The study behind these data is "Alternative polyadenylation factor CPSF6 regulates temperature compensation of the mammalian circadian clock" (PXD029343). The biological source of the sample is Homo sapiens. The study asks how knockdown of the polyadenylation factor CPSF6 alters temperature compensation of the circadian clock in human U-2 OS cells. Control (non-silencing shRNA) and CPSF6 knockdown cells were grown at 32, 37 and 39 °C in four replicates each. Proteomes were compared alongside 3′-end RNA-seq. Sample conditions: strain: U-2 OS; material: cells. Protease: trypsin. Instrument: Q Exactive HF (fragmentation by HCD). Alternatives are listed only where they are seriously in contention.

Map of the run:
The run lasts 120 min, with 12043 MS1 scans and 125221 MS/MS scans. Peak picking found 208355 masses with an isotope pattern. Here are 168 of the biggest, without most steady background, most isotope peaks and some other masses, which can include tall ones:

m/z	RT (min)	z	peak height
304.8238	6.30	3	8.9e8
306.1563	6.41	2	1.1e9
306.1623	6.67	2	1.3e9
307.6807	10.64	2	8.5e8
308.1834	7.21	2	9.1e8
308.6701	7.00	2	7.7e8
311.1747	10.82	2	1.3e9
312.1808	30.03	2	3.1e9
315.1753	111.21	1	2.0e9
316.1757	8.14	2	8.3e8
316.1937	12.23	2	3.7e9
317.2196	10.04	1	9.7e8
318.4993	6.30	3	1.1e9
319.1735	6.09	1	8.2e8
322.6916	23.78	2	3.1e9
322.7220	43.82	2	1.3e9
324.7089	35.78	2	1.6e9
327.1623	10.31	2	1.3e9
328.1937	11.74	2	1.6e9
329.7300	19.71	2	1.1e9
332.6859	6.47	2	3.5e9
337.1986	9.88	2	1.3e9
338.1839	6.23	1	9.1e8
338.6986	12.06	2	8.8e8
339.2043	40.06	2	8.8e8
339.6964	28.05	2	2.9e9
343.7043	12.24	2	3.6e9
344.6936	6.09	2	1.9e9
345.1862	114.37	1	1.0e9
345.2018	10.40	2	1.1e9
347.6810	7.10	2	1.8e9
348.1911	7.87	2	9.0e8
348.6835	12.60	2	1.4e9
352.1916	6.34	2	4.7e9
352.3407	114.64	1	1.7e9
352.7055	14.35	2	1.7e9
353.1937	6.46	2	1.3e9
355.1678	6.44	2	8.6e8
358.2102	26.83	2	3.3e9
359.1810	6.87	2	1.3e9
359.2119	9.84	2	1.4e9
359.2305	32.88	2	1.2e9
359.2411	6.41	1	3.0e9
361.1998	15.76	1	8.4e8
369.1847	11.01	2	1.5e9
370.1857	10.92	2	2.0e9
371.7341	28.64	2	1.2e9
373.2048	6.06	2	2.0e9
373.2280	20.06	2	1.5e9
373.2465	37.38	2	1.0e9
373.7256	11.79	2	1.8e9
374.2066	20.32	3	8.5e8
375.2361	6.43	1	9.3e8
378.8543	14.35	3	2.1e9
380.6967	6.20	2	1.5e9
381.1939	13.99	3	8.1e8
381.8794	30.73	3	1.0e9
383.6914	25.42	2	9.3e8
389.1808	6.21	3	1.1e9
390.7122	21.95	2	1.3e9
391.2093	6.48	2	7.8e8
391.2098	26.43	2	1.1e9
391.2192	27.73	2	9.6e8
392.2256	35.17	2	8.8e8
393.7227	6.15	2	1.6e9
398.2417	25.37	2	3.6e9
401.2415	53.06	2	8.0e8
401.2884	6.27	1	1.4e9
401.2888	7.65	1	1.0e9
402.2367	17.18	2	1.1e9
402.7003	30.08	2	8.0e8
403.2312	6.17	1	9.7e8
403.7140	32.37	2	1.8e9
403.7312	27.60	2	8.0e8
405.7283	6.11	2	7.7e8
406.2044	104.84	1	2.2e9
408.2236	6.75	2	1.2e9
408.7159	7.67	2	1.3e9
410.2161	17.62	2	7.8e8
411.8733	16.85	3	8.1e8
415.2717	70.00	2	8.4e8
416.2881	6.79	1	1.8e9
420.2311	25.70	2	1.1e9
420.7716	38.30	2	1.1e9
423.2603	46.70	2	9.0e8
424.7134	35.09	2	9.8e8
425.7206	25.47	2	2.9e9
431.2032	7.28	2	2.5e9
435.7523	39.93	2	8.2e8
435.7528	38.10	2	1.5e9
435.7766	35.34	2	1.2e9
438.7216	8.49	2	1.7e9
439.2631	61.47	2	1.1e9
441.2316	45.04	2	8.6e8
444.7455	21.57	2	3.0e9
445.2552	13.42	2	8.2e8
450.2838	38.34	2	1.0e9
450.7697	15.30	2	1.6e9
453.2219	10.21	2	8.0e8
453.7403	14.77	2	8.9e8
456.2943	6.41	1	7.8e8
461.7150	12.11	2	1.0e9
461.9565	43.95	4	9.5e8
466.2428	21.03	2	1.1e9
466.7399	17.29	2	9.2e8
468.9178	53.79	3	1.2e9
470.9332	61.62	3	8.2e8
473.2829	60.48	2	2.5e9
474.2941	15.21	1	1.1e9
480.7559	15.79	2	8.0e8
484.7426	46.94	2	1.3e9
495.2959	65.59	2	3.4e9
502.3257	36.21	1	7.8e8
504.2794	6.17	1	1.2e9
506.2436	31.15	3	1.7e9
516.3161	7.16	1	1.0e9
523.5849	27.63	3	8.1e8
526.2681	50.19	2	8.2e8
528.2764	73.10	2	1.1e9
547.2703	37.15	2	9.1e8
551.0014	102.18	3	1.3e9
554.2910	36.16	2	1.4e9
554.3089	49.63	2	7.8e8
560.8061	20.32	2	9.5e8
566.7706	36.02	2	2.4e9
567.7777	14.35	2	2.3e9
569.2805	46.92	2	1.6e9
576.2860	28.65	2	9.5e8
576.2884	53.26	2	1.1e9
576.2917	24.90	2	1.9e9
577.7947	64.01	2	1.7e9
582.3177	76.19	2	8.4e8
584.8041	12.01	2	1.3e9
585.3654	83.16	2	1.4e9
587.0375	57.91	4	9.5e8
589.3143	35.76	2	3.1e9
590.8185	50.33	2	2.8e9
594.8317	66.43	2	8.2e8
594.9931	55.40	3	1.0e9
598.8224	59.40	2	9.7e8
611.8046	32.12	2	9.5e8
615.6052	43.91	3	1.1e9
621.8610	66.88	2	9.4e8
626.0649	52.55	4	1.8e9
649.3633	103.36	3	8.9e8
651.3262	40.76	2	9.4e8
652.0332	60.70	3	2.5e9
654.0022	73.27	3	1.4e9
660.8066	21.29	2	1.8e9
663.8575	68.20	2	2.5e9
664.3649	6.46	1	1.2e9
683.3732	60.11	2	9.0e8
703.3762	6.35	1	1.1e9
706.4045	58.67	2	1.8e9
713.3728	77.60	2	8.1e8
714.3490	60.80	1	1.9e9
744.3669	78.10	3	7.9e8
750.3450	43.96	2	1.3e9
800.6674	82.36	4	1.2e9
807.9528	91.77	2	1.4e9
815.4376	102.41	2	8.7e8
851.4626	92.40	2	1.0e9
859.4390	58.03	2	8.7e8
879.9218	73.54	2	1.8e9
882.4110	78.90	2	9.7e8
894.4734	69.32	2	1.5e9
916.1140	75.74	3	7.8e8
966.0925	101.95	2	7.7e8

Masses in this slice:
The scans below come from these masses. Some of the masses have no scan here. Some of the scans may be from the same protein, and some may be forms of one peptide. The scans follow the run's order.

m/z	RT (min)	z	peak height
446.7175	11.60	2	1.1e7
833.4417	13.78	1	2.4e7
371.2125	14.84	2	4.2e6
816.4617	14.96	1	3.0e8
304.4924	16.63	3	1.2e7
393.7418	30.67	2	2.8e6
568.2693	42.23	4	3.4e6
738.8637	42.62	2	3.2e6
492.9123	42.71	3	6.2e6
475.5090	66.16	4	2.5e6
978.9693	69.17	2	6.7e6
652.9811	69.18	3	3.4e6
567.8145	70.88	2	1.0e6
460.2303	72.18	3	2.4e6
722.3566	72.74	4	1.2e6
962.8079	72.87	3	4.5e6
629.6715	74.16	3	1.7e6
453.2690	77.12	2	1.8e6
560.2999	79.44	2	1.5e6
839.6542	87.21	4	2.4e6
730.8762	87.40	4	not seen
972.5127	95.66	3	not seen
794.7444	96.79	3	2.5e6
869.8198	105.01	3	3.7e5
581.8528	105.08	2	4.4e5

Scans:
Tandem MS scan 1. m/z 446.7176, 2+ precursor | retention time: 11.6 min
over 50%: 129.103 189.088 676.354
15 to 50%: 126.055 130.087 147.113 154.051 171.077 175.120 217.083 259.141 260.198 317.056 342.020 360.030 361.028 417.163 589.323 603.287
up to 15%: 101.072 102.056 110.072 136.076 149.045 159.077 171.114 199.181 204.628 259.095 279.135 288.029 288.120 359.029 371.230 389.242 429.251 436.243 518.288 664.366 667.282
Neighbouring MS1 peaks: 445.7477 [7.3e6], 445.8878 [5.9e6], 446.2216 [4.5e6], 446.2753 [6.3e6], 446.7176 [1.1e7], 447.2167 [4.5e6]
Ion assignments: 147.11 y1 +K, 260.20 y2 +L, 389.24 y3 +E, 518.29 y4 +E, 589.32 y5 +A, 676.35 y6 +S, 217.08 b2 +SE, 129.10 y1-H2O, 130.09 y1-NH3, 371.23 y3-H2O, 189.09 a2, 159.08 int SA, 259.10 int EE, 288.12 int ESA, 417.16 int ESAE, 102.06 imm(E)
Shortlist:
1) SESAEELK (confidence 0.99)
Source protein: Apolipoprotein L2 (APOL2, Q9BQE5)

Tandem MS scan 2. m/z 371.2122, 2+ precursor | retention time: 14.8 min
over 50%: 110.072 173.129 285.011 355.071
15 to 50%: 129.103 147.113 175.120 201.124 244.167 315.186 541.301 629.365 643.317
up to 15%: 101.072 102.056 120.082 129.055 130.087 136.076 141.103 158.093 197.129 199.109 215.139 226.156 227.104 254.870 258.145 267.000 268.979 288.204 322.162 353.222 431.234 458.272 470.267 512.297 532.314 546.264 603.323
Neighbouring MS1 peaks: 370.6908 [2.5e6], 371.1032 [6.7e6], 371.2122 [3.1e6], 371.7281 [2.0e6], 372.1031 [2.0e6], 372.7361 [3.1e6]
Ion assignments: 147.11 y1 +K, 244.17 y2 +P, 470.27 y4 +PE, 541.30 y5 +A, 201.12 b2 +SL, 129.10 y1-H2O, 130.09 y1-NH3, 226.16 y2-H2O, 173.13 a2, 102.06 imm(E)
Shortlist:
1) SLAPEPK (confidence 0.95)
Source protein: FH1/FH2 domain-containing protein 1 (FHOD1, Q9Y613)

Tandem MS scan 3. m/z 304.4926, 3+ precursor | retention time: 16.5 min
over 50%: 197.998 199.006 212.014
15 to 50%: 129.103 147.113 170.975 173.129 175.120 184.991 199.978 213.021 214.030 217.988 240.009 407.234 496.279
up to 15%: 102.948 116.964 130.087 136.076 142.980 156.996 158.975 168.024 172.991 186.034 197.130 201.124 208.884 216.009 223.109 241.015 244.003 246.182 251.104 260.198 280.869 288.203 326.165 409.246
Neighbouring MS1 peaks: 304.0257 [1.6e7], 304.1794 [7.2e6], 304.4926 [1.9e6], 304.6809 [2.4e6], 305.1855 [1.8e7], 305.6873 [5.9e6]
Ion assignments: 175.12 y1 +R, 288.20 y2 +I, 326.17 y5-H2O++
Shortlist:
1) ELEDHIR (confidence 0.45)
2) LM[+15.9949]EEFVK (confidence 0.05)
The evidence is split between these peptides.
Source protein: Apolipoprotein L2 (APOL2, Q9BQE5), if the peptide is right

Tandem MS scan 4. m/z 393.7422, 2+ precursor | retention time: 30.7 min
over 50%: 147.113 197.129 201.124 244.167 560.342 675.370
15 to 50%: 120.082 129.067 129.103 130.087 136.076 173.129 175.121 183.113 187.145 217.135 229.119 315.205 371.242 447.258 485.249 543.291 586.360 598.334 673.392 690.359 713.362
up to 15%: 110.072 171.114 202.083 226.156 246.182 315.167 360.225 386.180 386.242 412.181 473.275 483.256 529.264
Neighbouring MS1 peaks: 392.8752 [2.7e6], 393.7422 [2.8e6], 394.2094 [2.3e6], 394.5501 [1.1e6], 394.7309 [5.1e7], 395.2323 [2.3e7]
Ion assignments: 147.11 y1 +K, 315.21 y3 +PA, 386.24 y4 +A, 473.28 y5 +S, 586.36 y6 +L, 673.39 y7 +S, 201.12 b2 +IS, 129.10 y1-H2O, 130.09 y1-NH3, 183.11 b2-H2O, 173.13 a2
Shortlist:
1) ISLSAPAK (confidence 0.98)
Source protein: E3 ubiquitin-protein ligase RBBP6 (RBBP6, Q7Z6E9)

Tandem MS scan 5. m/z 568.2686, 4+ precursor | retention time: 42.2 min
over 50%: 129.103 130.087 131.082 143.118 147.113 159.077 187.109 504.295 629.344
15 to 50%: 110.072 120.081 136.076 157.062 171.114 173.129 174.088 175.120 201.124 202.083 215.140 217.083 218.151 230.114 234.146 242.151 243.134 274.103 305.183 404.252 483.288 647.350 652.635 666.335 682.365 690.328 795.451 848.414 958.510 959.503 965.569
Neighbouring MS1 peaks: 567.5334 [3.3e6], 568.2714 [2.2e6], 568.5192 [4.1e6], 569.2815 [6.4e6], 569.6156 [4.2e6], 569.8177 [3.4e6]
Ion assignments: -
Shortlist: no confident match

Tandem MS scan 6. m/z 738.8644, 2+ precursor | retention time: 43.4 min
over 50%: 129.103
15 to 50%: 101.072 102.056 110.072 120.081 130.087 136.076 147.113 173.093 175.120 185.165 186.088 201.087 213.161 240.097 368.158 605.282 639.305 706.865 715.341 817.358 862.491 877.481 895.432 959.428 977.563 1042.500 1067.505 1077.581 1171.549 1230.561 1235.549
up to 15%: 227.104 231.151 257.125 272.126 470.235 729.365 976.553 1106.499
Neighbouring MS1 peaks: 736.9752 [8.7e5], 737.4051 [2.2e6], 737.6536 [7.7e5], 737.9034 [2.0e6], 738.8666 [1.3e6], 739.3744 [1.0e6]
Ion assignments: 175.12 y1 +R, 715.34 y6, 959.43 y8 +PM[+15.9949], 1106.50 y9 +F, 1235.55 y10 +E, 895.43 y8-CH4SO, 1042.50 y9-CH4SO, 1171.55 y10-CH4SO, 706.87 parent-CH4SO++, 102.06 imm(E), 120.08 imm(F)
Shortlist:
1) KIEFPM[+15.9949]PNEEAR (confidence 0.90)
Source protein: 26S proteasome regulatory subunit 6A (PSMC3, P17980)

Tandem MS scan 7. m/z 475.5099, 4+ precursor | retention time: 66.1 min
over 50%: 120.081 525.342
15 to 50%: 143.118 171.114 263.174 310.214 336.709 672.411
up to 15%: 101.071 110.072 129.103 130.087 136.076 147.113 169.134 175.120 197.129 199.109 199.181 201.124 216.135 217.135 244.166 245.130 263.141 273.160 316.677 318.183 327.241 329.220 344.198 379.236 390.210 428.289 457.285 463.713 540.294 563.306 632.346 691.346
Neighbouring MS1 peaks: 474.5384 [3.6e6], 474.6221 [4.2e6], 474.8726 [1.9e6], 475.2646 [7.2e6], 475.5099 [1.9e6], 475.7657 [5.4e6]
Ion assignments: 147.11 y1 +K, 244.17 y2 +P, 457.29 y4 +NV, 691.35 b6, 129.10 y1-H2O, 130.09 y1-NH3, 101.07 imm(Q), 110.07 imm(H), 136.08 imm(Y)
Shortlist:
1) PIHDLDLQPYLHNVPK (confidence 0.30)
Source protein: Sacsin (SACS, Q9NZJ4), if the peptide is right

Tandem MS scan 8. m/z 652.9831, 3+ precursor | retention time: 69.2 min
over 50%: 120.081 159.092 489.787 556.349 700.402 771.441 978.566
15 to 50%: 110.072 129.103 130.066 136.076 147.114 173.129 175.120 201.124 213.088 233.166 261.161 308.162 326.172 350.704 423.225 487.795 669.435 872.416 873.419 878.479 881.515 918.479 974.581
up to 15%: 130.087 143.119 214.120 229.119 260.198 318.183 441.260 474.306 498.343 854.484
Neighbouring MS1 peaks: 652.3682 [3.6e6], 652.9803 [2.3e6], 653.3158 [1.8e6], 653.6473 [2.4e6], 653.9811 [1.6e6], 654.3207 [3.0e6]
Ion assignments: 175.12 y1 +R, 474.31 y4 +VVT, 700.40 y6 +PE, 350.70 y6++, 771.44 y7 +A, 918.48 y8 +M[+15.9949], 308.16 int PEV-H2O, 326.17 int PEV, 136.08 imm(Y), 159.09 imm(W)
Shortlist:
1) STM[+15.9949]VGTPYWM[+15.9949]APEVVTR (confidence 0.90)
Source protein: Serine/threonine-protein kinase PAK 2 (PAK2, Q13177) (or a close relative)

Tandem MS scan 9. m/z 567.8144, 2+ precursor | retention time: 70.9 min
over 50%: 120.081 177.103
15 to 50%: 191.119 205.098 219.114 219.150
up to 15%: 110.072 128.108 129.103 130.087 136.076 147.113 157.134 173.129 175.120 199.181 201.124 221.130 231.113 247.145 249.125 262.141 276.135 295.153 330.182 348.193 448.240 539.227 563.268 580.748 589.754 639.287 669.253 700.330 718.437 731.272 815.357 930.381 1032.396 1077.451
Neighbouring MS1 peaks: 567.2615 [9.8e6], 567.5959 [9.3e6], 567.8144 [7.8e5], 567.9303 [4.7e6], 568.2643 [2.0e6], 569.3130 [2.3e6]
Ion assignments: 175.12 y1 +R, 718.44 y6, 330.18 int SLF-H2O, 348.19 int SLF, 120.08 imm(F)
Shortlist:
1) TDSLFVLPSR (confidence 0.55)
Source protein: E3 ubiquitin-protein ligase RBBP6 (RBBP6, Q7Z6E9), if the peptide is right
Probably mixed in: GFAFVTFDDHDSVDK [z=3] - 147.11 y1, 205.10 b2, 262.14 y2, 276.14 b3, 448.24 y4, 563.27 y5, 700.33 y6, 815.36 y7, 930.38 y8, 1077.45 y9

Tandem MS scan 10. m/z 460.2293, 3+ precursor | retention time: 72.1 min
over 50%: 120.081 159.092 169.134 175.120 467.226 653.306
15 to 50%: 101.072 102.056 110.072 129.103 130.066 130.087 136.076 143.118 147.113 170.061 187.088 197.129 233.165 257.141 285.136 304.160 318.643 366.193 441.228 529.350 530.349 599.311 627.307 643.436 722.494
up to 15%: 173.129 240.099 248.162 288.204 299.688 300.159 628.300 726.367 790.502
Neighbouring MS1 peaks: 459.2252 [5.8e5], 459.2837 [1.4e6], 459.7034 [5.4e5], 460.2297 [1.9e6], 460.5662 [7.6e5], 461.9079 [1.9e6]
Ion assignments: 175.12 y1 +R, 304.16 y2 +E, 467.23 y3 +Y, 653.31 y4 +W, 285.14 b2 +HF, 441.23 b4 +VG, 627.31 b5 +W, 318.64 y4-NH3++, 366.19 b3-H2O, 257.14 a2, 599.31 a5, 102.06 imm(E), 110.07 imm(H), 120.08 imm(F), 136.08 imm(Y), 159.09 imm(W)
Shortlist:
1) HFVGWVWYER (confidence 0.99)
Source protein: Beta-glucuronidase (GUSB, P08236)

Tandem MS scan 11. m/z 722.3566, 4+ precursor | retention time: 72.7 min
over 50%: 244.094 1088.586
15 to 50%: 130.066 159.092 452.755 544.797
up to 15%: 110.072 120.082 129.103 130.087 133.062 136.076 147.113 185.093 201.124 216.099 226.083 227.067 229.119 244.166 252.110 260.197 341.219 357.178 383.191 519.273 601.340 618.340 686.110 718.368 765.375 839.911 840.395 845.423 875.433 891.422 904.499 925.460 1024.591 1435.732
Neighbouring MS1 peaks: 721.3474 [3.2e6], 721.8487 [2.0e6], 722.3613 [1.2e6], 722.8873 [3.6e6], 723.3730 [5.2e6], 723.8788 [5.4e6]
Ion assignments: 147.11 y1 +K, 260.20 y2 +L, 1435.73 y13, 718.37 y13++, 839.91 y15++ +NE, 875.43 y16++ +A, 252.11 b2 +NH, 519.27 b5 +PAV, 618.34 b6 +V, 765.38 b7 +M[+15.9949], 383.19 b7++, 129.10 y1-H2O, 130.09 y1-NH3, 216.10 int SAG, 110.07 imm(H), 136.08 imm(Y), 159.09 imm(W)
Shortlist:
1) NHPAVVM[+15.9949]WSVANEPASHLESAGYYLK (confidence 0.90)
Source protein: Beta-glucuronidase (GUSB, P08236)

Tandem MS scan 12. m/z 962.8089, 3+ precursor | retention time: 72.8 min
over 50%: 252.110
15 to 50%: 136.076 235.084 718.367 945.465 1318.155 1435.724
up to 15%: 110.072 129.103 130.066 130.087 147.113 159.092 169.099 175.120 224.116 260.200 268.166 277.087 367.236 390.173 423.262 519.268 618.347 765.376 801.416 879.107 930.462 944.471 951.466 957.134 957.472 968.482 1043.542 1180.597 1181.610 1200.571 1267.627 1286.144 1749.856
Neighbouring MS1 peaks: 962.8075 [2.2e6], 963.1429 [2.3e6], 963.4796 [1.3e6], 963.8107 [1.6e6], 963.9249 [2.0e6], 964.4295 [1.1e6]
Same neutral mass as scan 11, at another charge and at about the same time. Shared peaks include that scan's b2, b5, b6, b7, y1, y2, y13 and y13++.
Ion assignments: 147.11 y1 +K, 260.20 y2 +L, 423.26 y3 +Y, 801.42 y7, 930.46 y8 +E, 1043.54 y9 +L, 1180.60 y10 +H, 1267.63 y11 +S, 1435.72 y13 +PA, 718.37 y13++, 1749.86 y16 +ANE, 968.48 y18++ +SV, 1318.16 y24++, 879.11 y24+++, 252.11 b2 +NH, 519.27 b5 +PAV, 618.35 b6 +V, 765.38 b7 +M[+15.9949], 951.47 b8 +W, 129.10 y1-H2O, 130.09 y1-NH3, 235.08 b2-NH3, 224.12 a2, 957.13 parent-NH3+++, 169.10 int PA, 268.17 int PAV, 367.24 int PAVV, 110.07 imm(H), 136.08 imm(Y), 159.09 imm(W), 957.47 parent-NH3+++ M+1, 1181.61 y10 M+1
Shortlist:
1) NHPAVVM[+15.9949]WSVANEPASHLESAGYYLK (confidence 0.99)
Source protein: Beta-glucuronidase (GUSB, P08236)

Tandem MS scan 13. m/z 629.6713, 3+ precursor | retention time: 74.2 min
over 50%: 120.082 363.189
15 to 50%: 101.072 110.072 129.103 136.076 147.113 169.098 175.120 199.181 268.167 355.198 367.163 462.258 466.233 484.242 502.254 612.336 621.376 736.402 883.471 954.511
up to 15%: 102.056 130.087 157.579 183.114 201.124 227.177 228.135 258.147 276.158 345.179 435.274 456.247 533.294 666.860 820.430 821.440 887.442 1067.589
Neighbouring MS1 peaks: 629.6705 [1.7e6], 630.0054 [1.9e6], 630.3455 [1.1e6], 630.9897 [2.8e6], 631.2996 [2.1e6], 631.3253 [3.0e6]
Ion assignments: 175.12 y1 +R, 435.27 y3 +FL, 621.38 y5 +SV, 736.40 y6 +D, 883.47 y7 +F, 954.51 y8 +A, 1067.59 y9 +L, 666.86 y11++ +HQ, 228.14 b2 +LN, 821.44 y14-H2O++, 101.07 imm(Q), 110.07 imm(H), 120.08 imm(F)
Shortlist:
1) LNQQAHQLAFDSVFLR (confidence 0.99)
Source protein: Conserved oligomeric Golgi complex subunit 7 (COG7, P83436)

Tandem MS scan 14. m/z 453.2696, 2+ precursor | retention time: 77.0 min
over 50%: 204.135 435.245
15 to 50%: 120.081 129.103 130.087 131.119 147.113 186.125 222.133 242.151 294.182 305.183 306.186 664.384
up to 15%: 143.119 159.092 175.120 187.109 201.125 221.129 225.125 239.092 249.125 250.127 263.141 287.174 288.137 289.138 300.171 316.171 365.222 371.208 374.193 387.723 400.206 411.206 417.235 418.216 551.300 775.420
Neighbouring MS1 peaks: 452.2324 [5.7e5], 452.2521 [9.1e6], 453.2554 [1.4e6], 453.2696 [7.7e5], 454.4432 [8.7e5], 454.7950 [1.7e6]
Ion assignments: 147.11 y1 +K, 294.18 y2 +F, 365.22 y3 +A, 551.30 y4 +W, 664.38 y5 +L, 242.15 b2 +LQ, 129.10 y1-H2O, 130.09 y1-NH3, 775.42 y6-NH3, 225.13 b2-NH3, 371.21 int LWA, 120.08 imm(F), 159.09 imm(W)
Shortlist:
1) LQLWAFK (confidence 0.99)
Source protein: FH1/FH2 domain-containing protein 1 (FHOD1, Q9Y613)

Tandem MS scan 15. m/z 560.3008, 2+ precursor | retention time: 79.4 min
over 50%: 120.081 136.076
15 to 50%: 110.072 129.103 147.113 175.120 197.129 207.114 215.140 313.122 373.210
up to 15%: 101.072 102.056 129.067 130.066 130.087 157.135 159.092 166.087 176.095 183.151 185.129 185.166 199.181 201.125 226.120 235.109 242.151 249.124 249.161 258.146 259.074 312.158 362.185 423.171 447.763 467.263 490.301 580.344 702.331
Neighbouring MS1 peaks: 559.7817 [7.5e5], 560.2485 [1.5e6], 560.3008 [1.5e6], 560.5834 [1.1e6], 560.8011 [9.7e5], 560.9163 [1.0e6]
Ion assignments: 166.09 y1 +F, 313.12 y2 +M[+15.9949], 185.13 b2 +LA, 242.15 b3 +G, 467.26 b5 +PQ, 580.34 b6 +L, 249.12 y2-CH4SO, 423.17 y3-H2O, 157.14 a2, 226.12 int AGP, 101.07 imm(Q), 120.08 imm(F)
Shortlist:
1) LAGPQLVQM[+15.9949]F (confidence 0.90)
Source protein: 26S proteasome regulatory subunit 6A (PSMC3, P17980)

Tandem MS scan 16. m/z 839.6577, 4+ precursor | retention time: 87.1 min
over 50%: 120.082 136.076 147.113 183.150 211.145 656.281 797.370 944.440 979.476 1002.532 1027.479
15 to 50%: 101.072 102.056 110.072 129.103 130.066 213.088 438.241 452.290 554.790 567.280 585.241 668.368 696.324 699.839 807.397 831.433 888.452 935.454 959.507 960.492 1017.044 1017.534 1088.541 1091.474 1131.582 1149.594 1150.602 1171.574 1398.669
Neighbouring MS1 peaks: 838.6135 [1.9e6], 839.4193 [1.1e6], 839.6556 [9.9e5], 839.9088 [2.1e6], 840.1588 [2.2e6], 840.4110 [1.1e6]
Ion assignments: 147.11 y1 +K, 438.24 y3 +YQ, 567.28 y4 +E, 696.32 y5 +E, 797.37 y6 +T, 944.44 y7 +F, 1091.47 y8 +M[+15.9949], 1398.67 y11 +PPL, 699.84 y11++, 1027.48 y17++, 211.15 b2 +PI, 452.29 b4 +IQ, 668.37 b6 +SE, 831.43 b7 +Y, 888.45 b8 +G, 1088.54 b10 +AE, 979.48 b18++, 129.10 y1-H2O, 1171.57 b11-H2O, 183.15 a2, 213.09 int DP, 101.07 imm(Q), 102.06 imm(E), 110.07 imm(H), 120.08 imm(F), 136.08 imm(Y)
Shortlist:
1) PIIQSEYGAETIAGFHQDPPLM[+15.9949]FTEEYQK (confidence 0.98)
Source protein: Beta-glucuronidase (GUSB, P08236)

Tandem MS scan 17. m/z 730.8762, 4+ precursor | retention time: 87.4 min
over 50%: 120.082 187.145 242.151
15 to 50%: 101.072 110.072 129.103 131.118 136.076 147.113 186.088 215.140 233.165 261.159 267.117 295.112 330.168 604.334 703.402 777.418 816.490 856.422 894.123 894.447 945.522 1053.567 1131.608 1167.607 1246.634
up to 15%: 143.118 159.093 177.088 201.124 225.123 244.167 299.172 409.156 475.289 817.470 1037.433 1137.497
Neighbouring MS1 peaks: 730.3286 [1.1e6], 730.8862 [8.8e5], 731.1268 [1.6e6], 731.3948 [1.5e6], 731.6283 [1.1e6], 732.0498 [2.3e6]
Ion assignments: 147.11 y1 +K, 244.17 y2 +P, 242.15 b2 +LQ, 129.10 y1-H2O, 225.12 b2-NH3, 101.07 imm(Q), 110.07 imm(H), 120.08 imm(F)
Shortlist:
1) LQLFIQEVNHAVEETSHQALQNM[+15.9949]PK (confidence 0.60)
Source protein: Conserved oligomeric Golgi complex subunit 7 (COG7, P83436), if the peptide is right
Probably mixed in: TLDWEIVELTNK [z=2] - 215.14 b2, 330.17 b3, 475.29 y4, 604.33 y5, 703.40 y6, 945.52 y8, 1131.61 y9, 1246.63 y10

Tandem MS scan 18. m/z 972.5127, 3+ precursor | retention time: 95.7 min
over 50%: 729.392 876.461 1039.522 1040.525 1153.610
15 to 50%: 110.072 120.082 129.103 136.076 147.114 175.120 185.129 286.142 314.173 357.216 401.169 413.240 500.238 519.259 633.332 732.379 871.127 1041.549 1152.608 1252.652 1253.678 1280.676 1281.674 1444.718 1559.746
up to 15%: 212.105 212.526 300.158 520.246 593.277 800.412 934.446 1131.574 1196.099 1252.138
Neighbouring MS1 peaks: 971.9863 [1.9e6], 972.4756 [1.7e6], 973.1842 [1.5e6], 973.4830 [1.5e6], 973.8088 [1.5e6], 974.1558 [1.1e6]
Ion assignments: 175.12 y1 +R, 732.38 y6, 1252.14 y22++, 185.13 b2 +LA, 314.17 b3 +E, 413.24 b4 +V, 110.07 imm(H), 120.08 imm(F)
Shortlist:
1) LAEVLEAVM[+15.9949]PHLDQTPNPLVSSVFHR (confidence 0.60)
Source protein: Ubiquitin conjugation factor E4 A (UBE4A, Q14139), if the peptide is right

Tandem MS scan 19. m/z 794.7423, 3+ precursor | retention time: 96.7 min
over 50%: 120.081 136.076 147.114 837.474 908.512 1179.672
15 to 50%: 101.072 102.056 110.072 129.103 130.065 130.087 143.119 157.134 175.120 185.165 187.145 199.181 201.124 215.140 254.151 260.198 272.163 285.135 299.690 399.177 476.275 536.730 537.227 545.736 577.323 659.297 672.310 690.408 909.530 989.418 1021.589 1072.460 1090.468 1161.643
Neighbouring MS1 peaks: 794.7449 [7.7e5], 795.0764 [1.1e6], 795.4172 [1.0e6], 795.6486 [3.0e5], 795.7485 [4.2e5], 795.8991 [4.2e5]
Ion assignments: 147.11 y1 +K, 260.20 y2 +I, 476.28 y4 +SE, 577.32 y5 +T, 690.41 y6 +L, 837.47 y7 +F, 908.51 y8 +A, 1021.59 y9 +L, 1179.67 y11 +GT, 285.14 b2 +FH, 399.18 b3 +N, 659.30 b5 +IM[+15.9949], 989.42 b8 +SNE, 1090.47 b9 +T, 545.74 b9++, 129.10 y1-H2O, 130.09 y1-NH3, 1161.64 y11-H2O, 1072.46 b9-H2O, 536.73 b9-H2O++, 537.23 b9-NH3++, 672.31 b12-H2O++, 187.15 int TI-CO, 215.14 int TI, 254.15 int TIG-H2O, 272.16 int TIG, 102.06 imm(E), 110.07 imm(H), 120.08 imm(F)
Shortlist:
1) FHNIM[+15.9949]SNETIGTLAFLTSEIK (confidence 0.99)
Source protein: Ubiquitin conjugation factor E4 A (UBE4A, Q14139)

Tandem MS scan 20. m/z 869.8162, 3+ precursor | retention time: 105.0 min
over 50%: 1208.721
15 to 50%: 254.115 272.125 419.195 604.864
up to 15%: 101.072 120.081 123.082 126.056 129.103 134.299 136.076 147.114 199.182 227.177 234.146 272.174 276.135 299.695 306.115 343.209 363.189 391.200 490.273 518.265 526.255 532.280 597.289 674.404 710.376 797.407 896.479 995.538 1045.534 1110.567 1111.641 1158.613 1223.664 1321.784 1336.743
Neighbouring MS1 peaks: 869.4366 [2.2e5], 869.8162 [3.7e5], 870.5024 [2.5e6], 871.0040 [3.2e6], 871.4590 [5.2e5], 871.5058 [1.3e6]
Ion assignments: 147.11 y1 +K, 234.15 y2 +S, 363.19 y3 +E, 526.26 y4 +Y, 597.29 y5 +A, 710.38 y6 +L, 797.41 y7 +S, 896.48 y8 +V, 995.54 y9 +V, 1110.57 y10 +D, 1223.66 y11 +L, 1336.74 y12 +L, 306.12 b3 +GTM[+15.9949], 419.20 b4 +I, 518.27 b5 +V, 1045.53 b12, 1158.61 b13 +L, 129.10 y1-H2O, 391.20 a4, 490.27 a5, 136.08 imm(Y)
Shortlist:
1) GTM[+15.9949]IVGAATGGILLLLDVVSLAYESK (confidence 0.99)
Source protein: Apolipoprotein L2 (APOL2, Q9BQE5)

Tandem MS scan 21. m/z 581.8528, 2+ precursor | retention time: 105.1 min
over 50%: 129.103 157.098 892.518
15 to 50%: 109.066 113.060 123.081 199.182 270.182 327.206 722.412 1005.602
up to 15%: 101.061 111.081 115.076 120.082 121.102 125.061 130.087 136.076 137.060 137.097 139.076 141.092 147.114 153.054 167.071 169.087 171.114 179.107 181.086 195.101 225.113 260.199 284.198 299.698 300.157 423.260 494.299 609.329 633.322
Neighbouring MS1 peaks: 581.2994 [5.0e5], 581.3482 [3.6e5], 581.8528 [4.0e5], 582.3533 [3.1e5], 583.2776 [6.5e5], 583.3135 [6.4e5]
Ion assignments: -
Shortlist: unidentified

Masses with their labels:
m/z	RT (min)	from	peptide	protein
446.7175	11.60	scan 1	SESAEELK	APOL2
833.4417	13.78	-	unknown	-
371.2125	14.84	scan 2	SLAPEPK	FHOD1
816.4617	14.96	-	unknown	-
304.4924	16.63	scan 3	ELEDHIR (only a guess)	APOL2, if the peptide is right
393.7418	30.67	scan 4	ISLSAPAK	RBBP6
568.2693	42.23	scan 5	unknown	-
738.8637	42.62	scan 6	KIEFPM[+15.9949]PNEEAR	PSMC3
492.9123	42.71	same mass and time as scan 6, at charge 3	KIEFPM[+15.9949]PNEEAR	PSMC3
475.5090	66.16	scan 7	PIHDLDLQPYLHNVPK (only a guess)	SACS, if the peptide is right
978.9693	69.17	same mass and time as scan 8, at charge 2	STM[+15.9949]VGTPYWM[+15.9949]APEVVTR	PAK2 (or a close relative)
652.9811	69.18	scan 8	STM[+15.9949]VGTPYWM[+15.9949]APEVVTR	PAK2 (or a close relative)
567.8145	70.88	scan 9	TDSLFVLPSR (uncertain)	RBBP6, if the peptide is right
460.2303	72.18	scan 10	HFVGWVWYER	GUSB
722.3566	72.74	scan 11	NHPAVVM[+15.9949]WSVANEPASHLESAGYYLK	GUSB
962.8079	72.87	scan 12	NHPAVVM[+15.9949]WSVANEPASHLESAGYYLK	GUSB
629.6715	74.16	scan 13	LNQQAHQLAFDSVFLR	COG7
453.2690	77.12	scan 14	LQLWAFK	FHOD1
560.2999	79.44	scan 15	LAGPQLVQM[+15.9949]F	PSMC3
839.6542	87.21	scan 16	PIIQSEYGAETIAGFHQDPPLM[+15.9949]FTEEYQK	GUSB
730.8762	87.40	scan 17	LQLFIQEVNHAVEETSHQALQNM[+15.9949]PK (uncertain)	COG7, if the peptide is right
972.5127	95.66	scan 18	LAEVLEAVM[+15.9949]PHLDQTPNPLVSSVFHR (uncertain)	UBE4A, if the peptide is right
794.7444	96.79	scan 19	FHNIM[+15.9949]SNETIGTLAFLTSEIK	UBE4A
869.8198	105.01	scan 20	GTM[+15.9949]IVGAATGGILLLLDVVSLAYESK	APOL2
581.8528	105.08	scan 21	unknown	-

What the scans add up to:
- Scans 1 and 20: 2 peptides of Apolipoprotein L2 (APOL2, Q9BQE5). These scans cover residues 271-296 and 304-311 of its 337 residues. Scan 3 may belong here too.
- Scans 2 and 14: 2 peptides of FH1/FH2 domain-containing protein 1 (FHOD1, Q9Y613). These scans cover residues 510-516 and 781-787 of its 1164 residues.
- Scans 6 and 15: 2 peptides of 26S proteasome regulatory subunit 6A (PSMC3, P17980). These scans cover residues 251-260 and 351-362 of its 439 residues.
- Scans 10, 11, 12 and 16: 3 peptides of Beta-glucuronidase (GUSB, P08236). These scans cover residues 94-103, 439-464 and 535-563 of its 651 residues.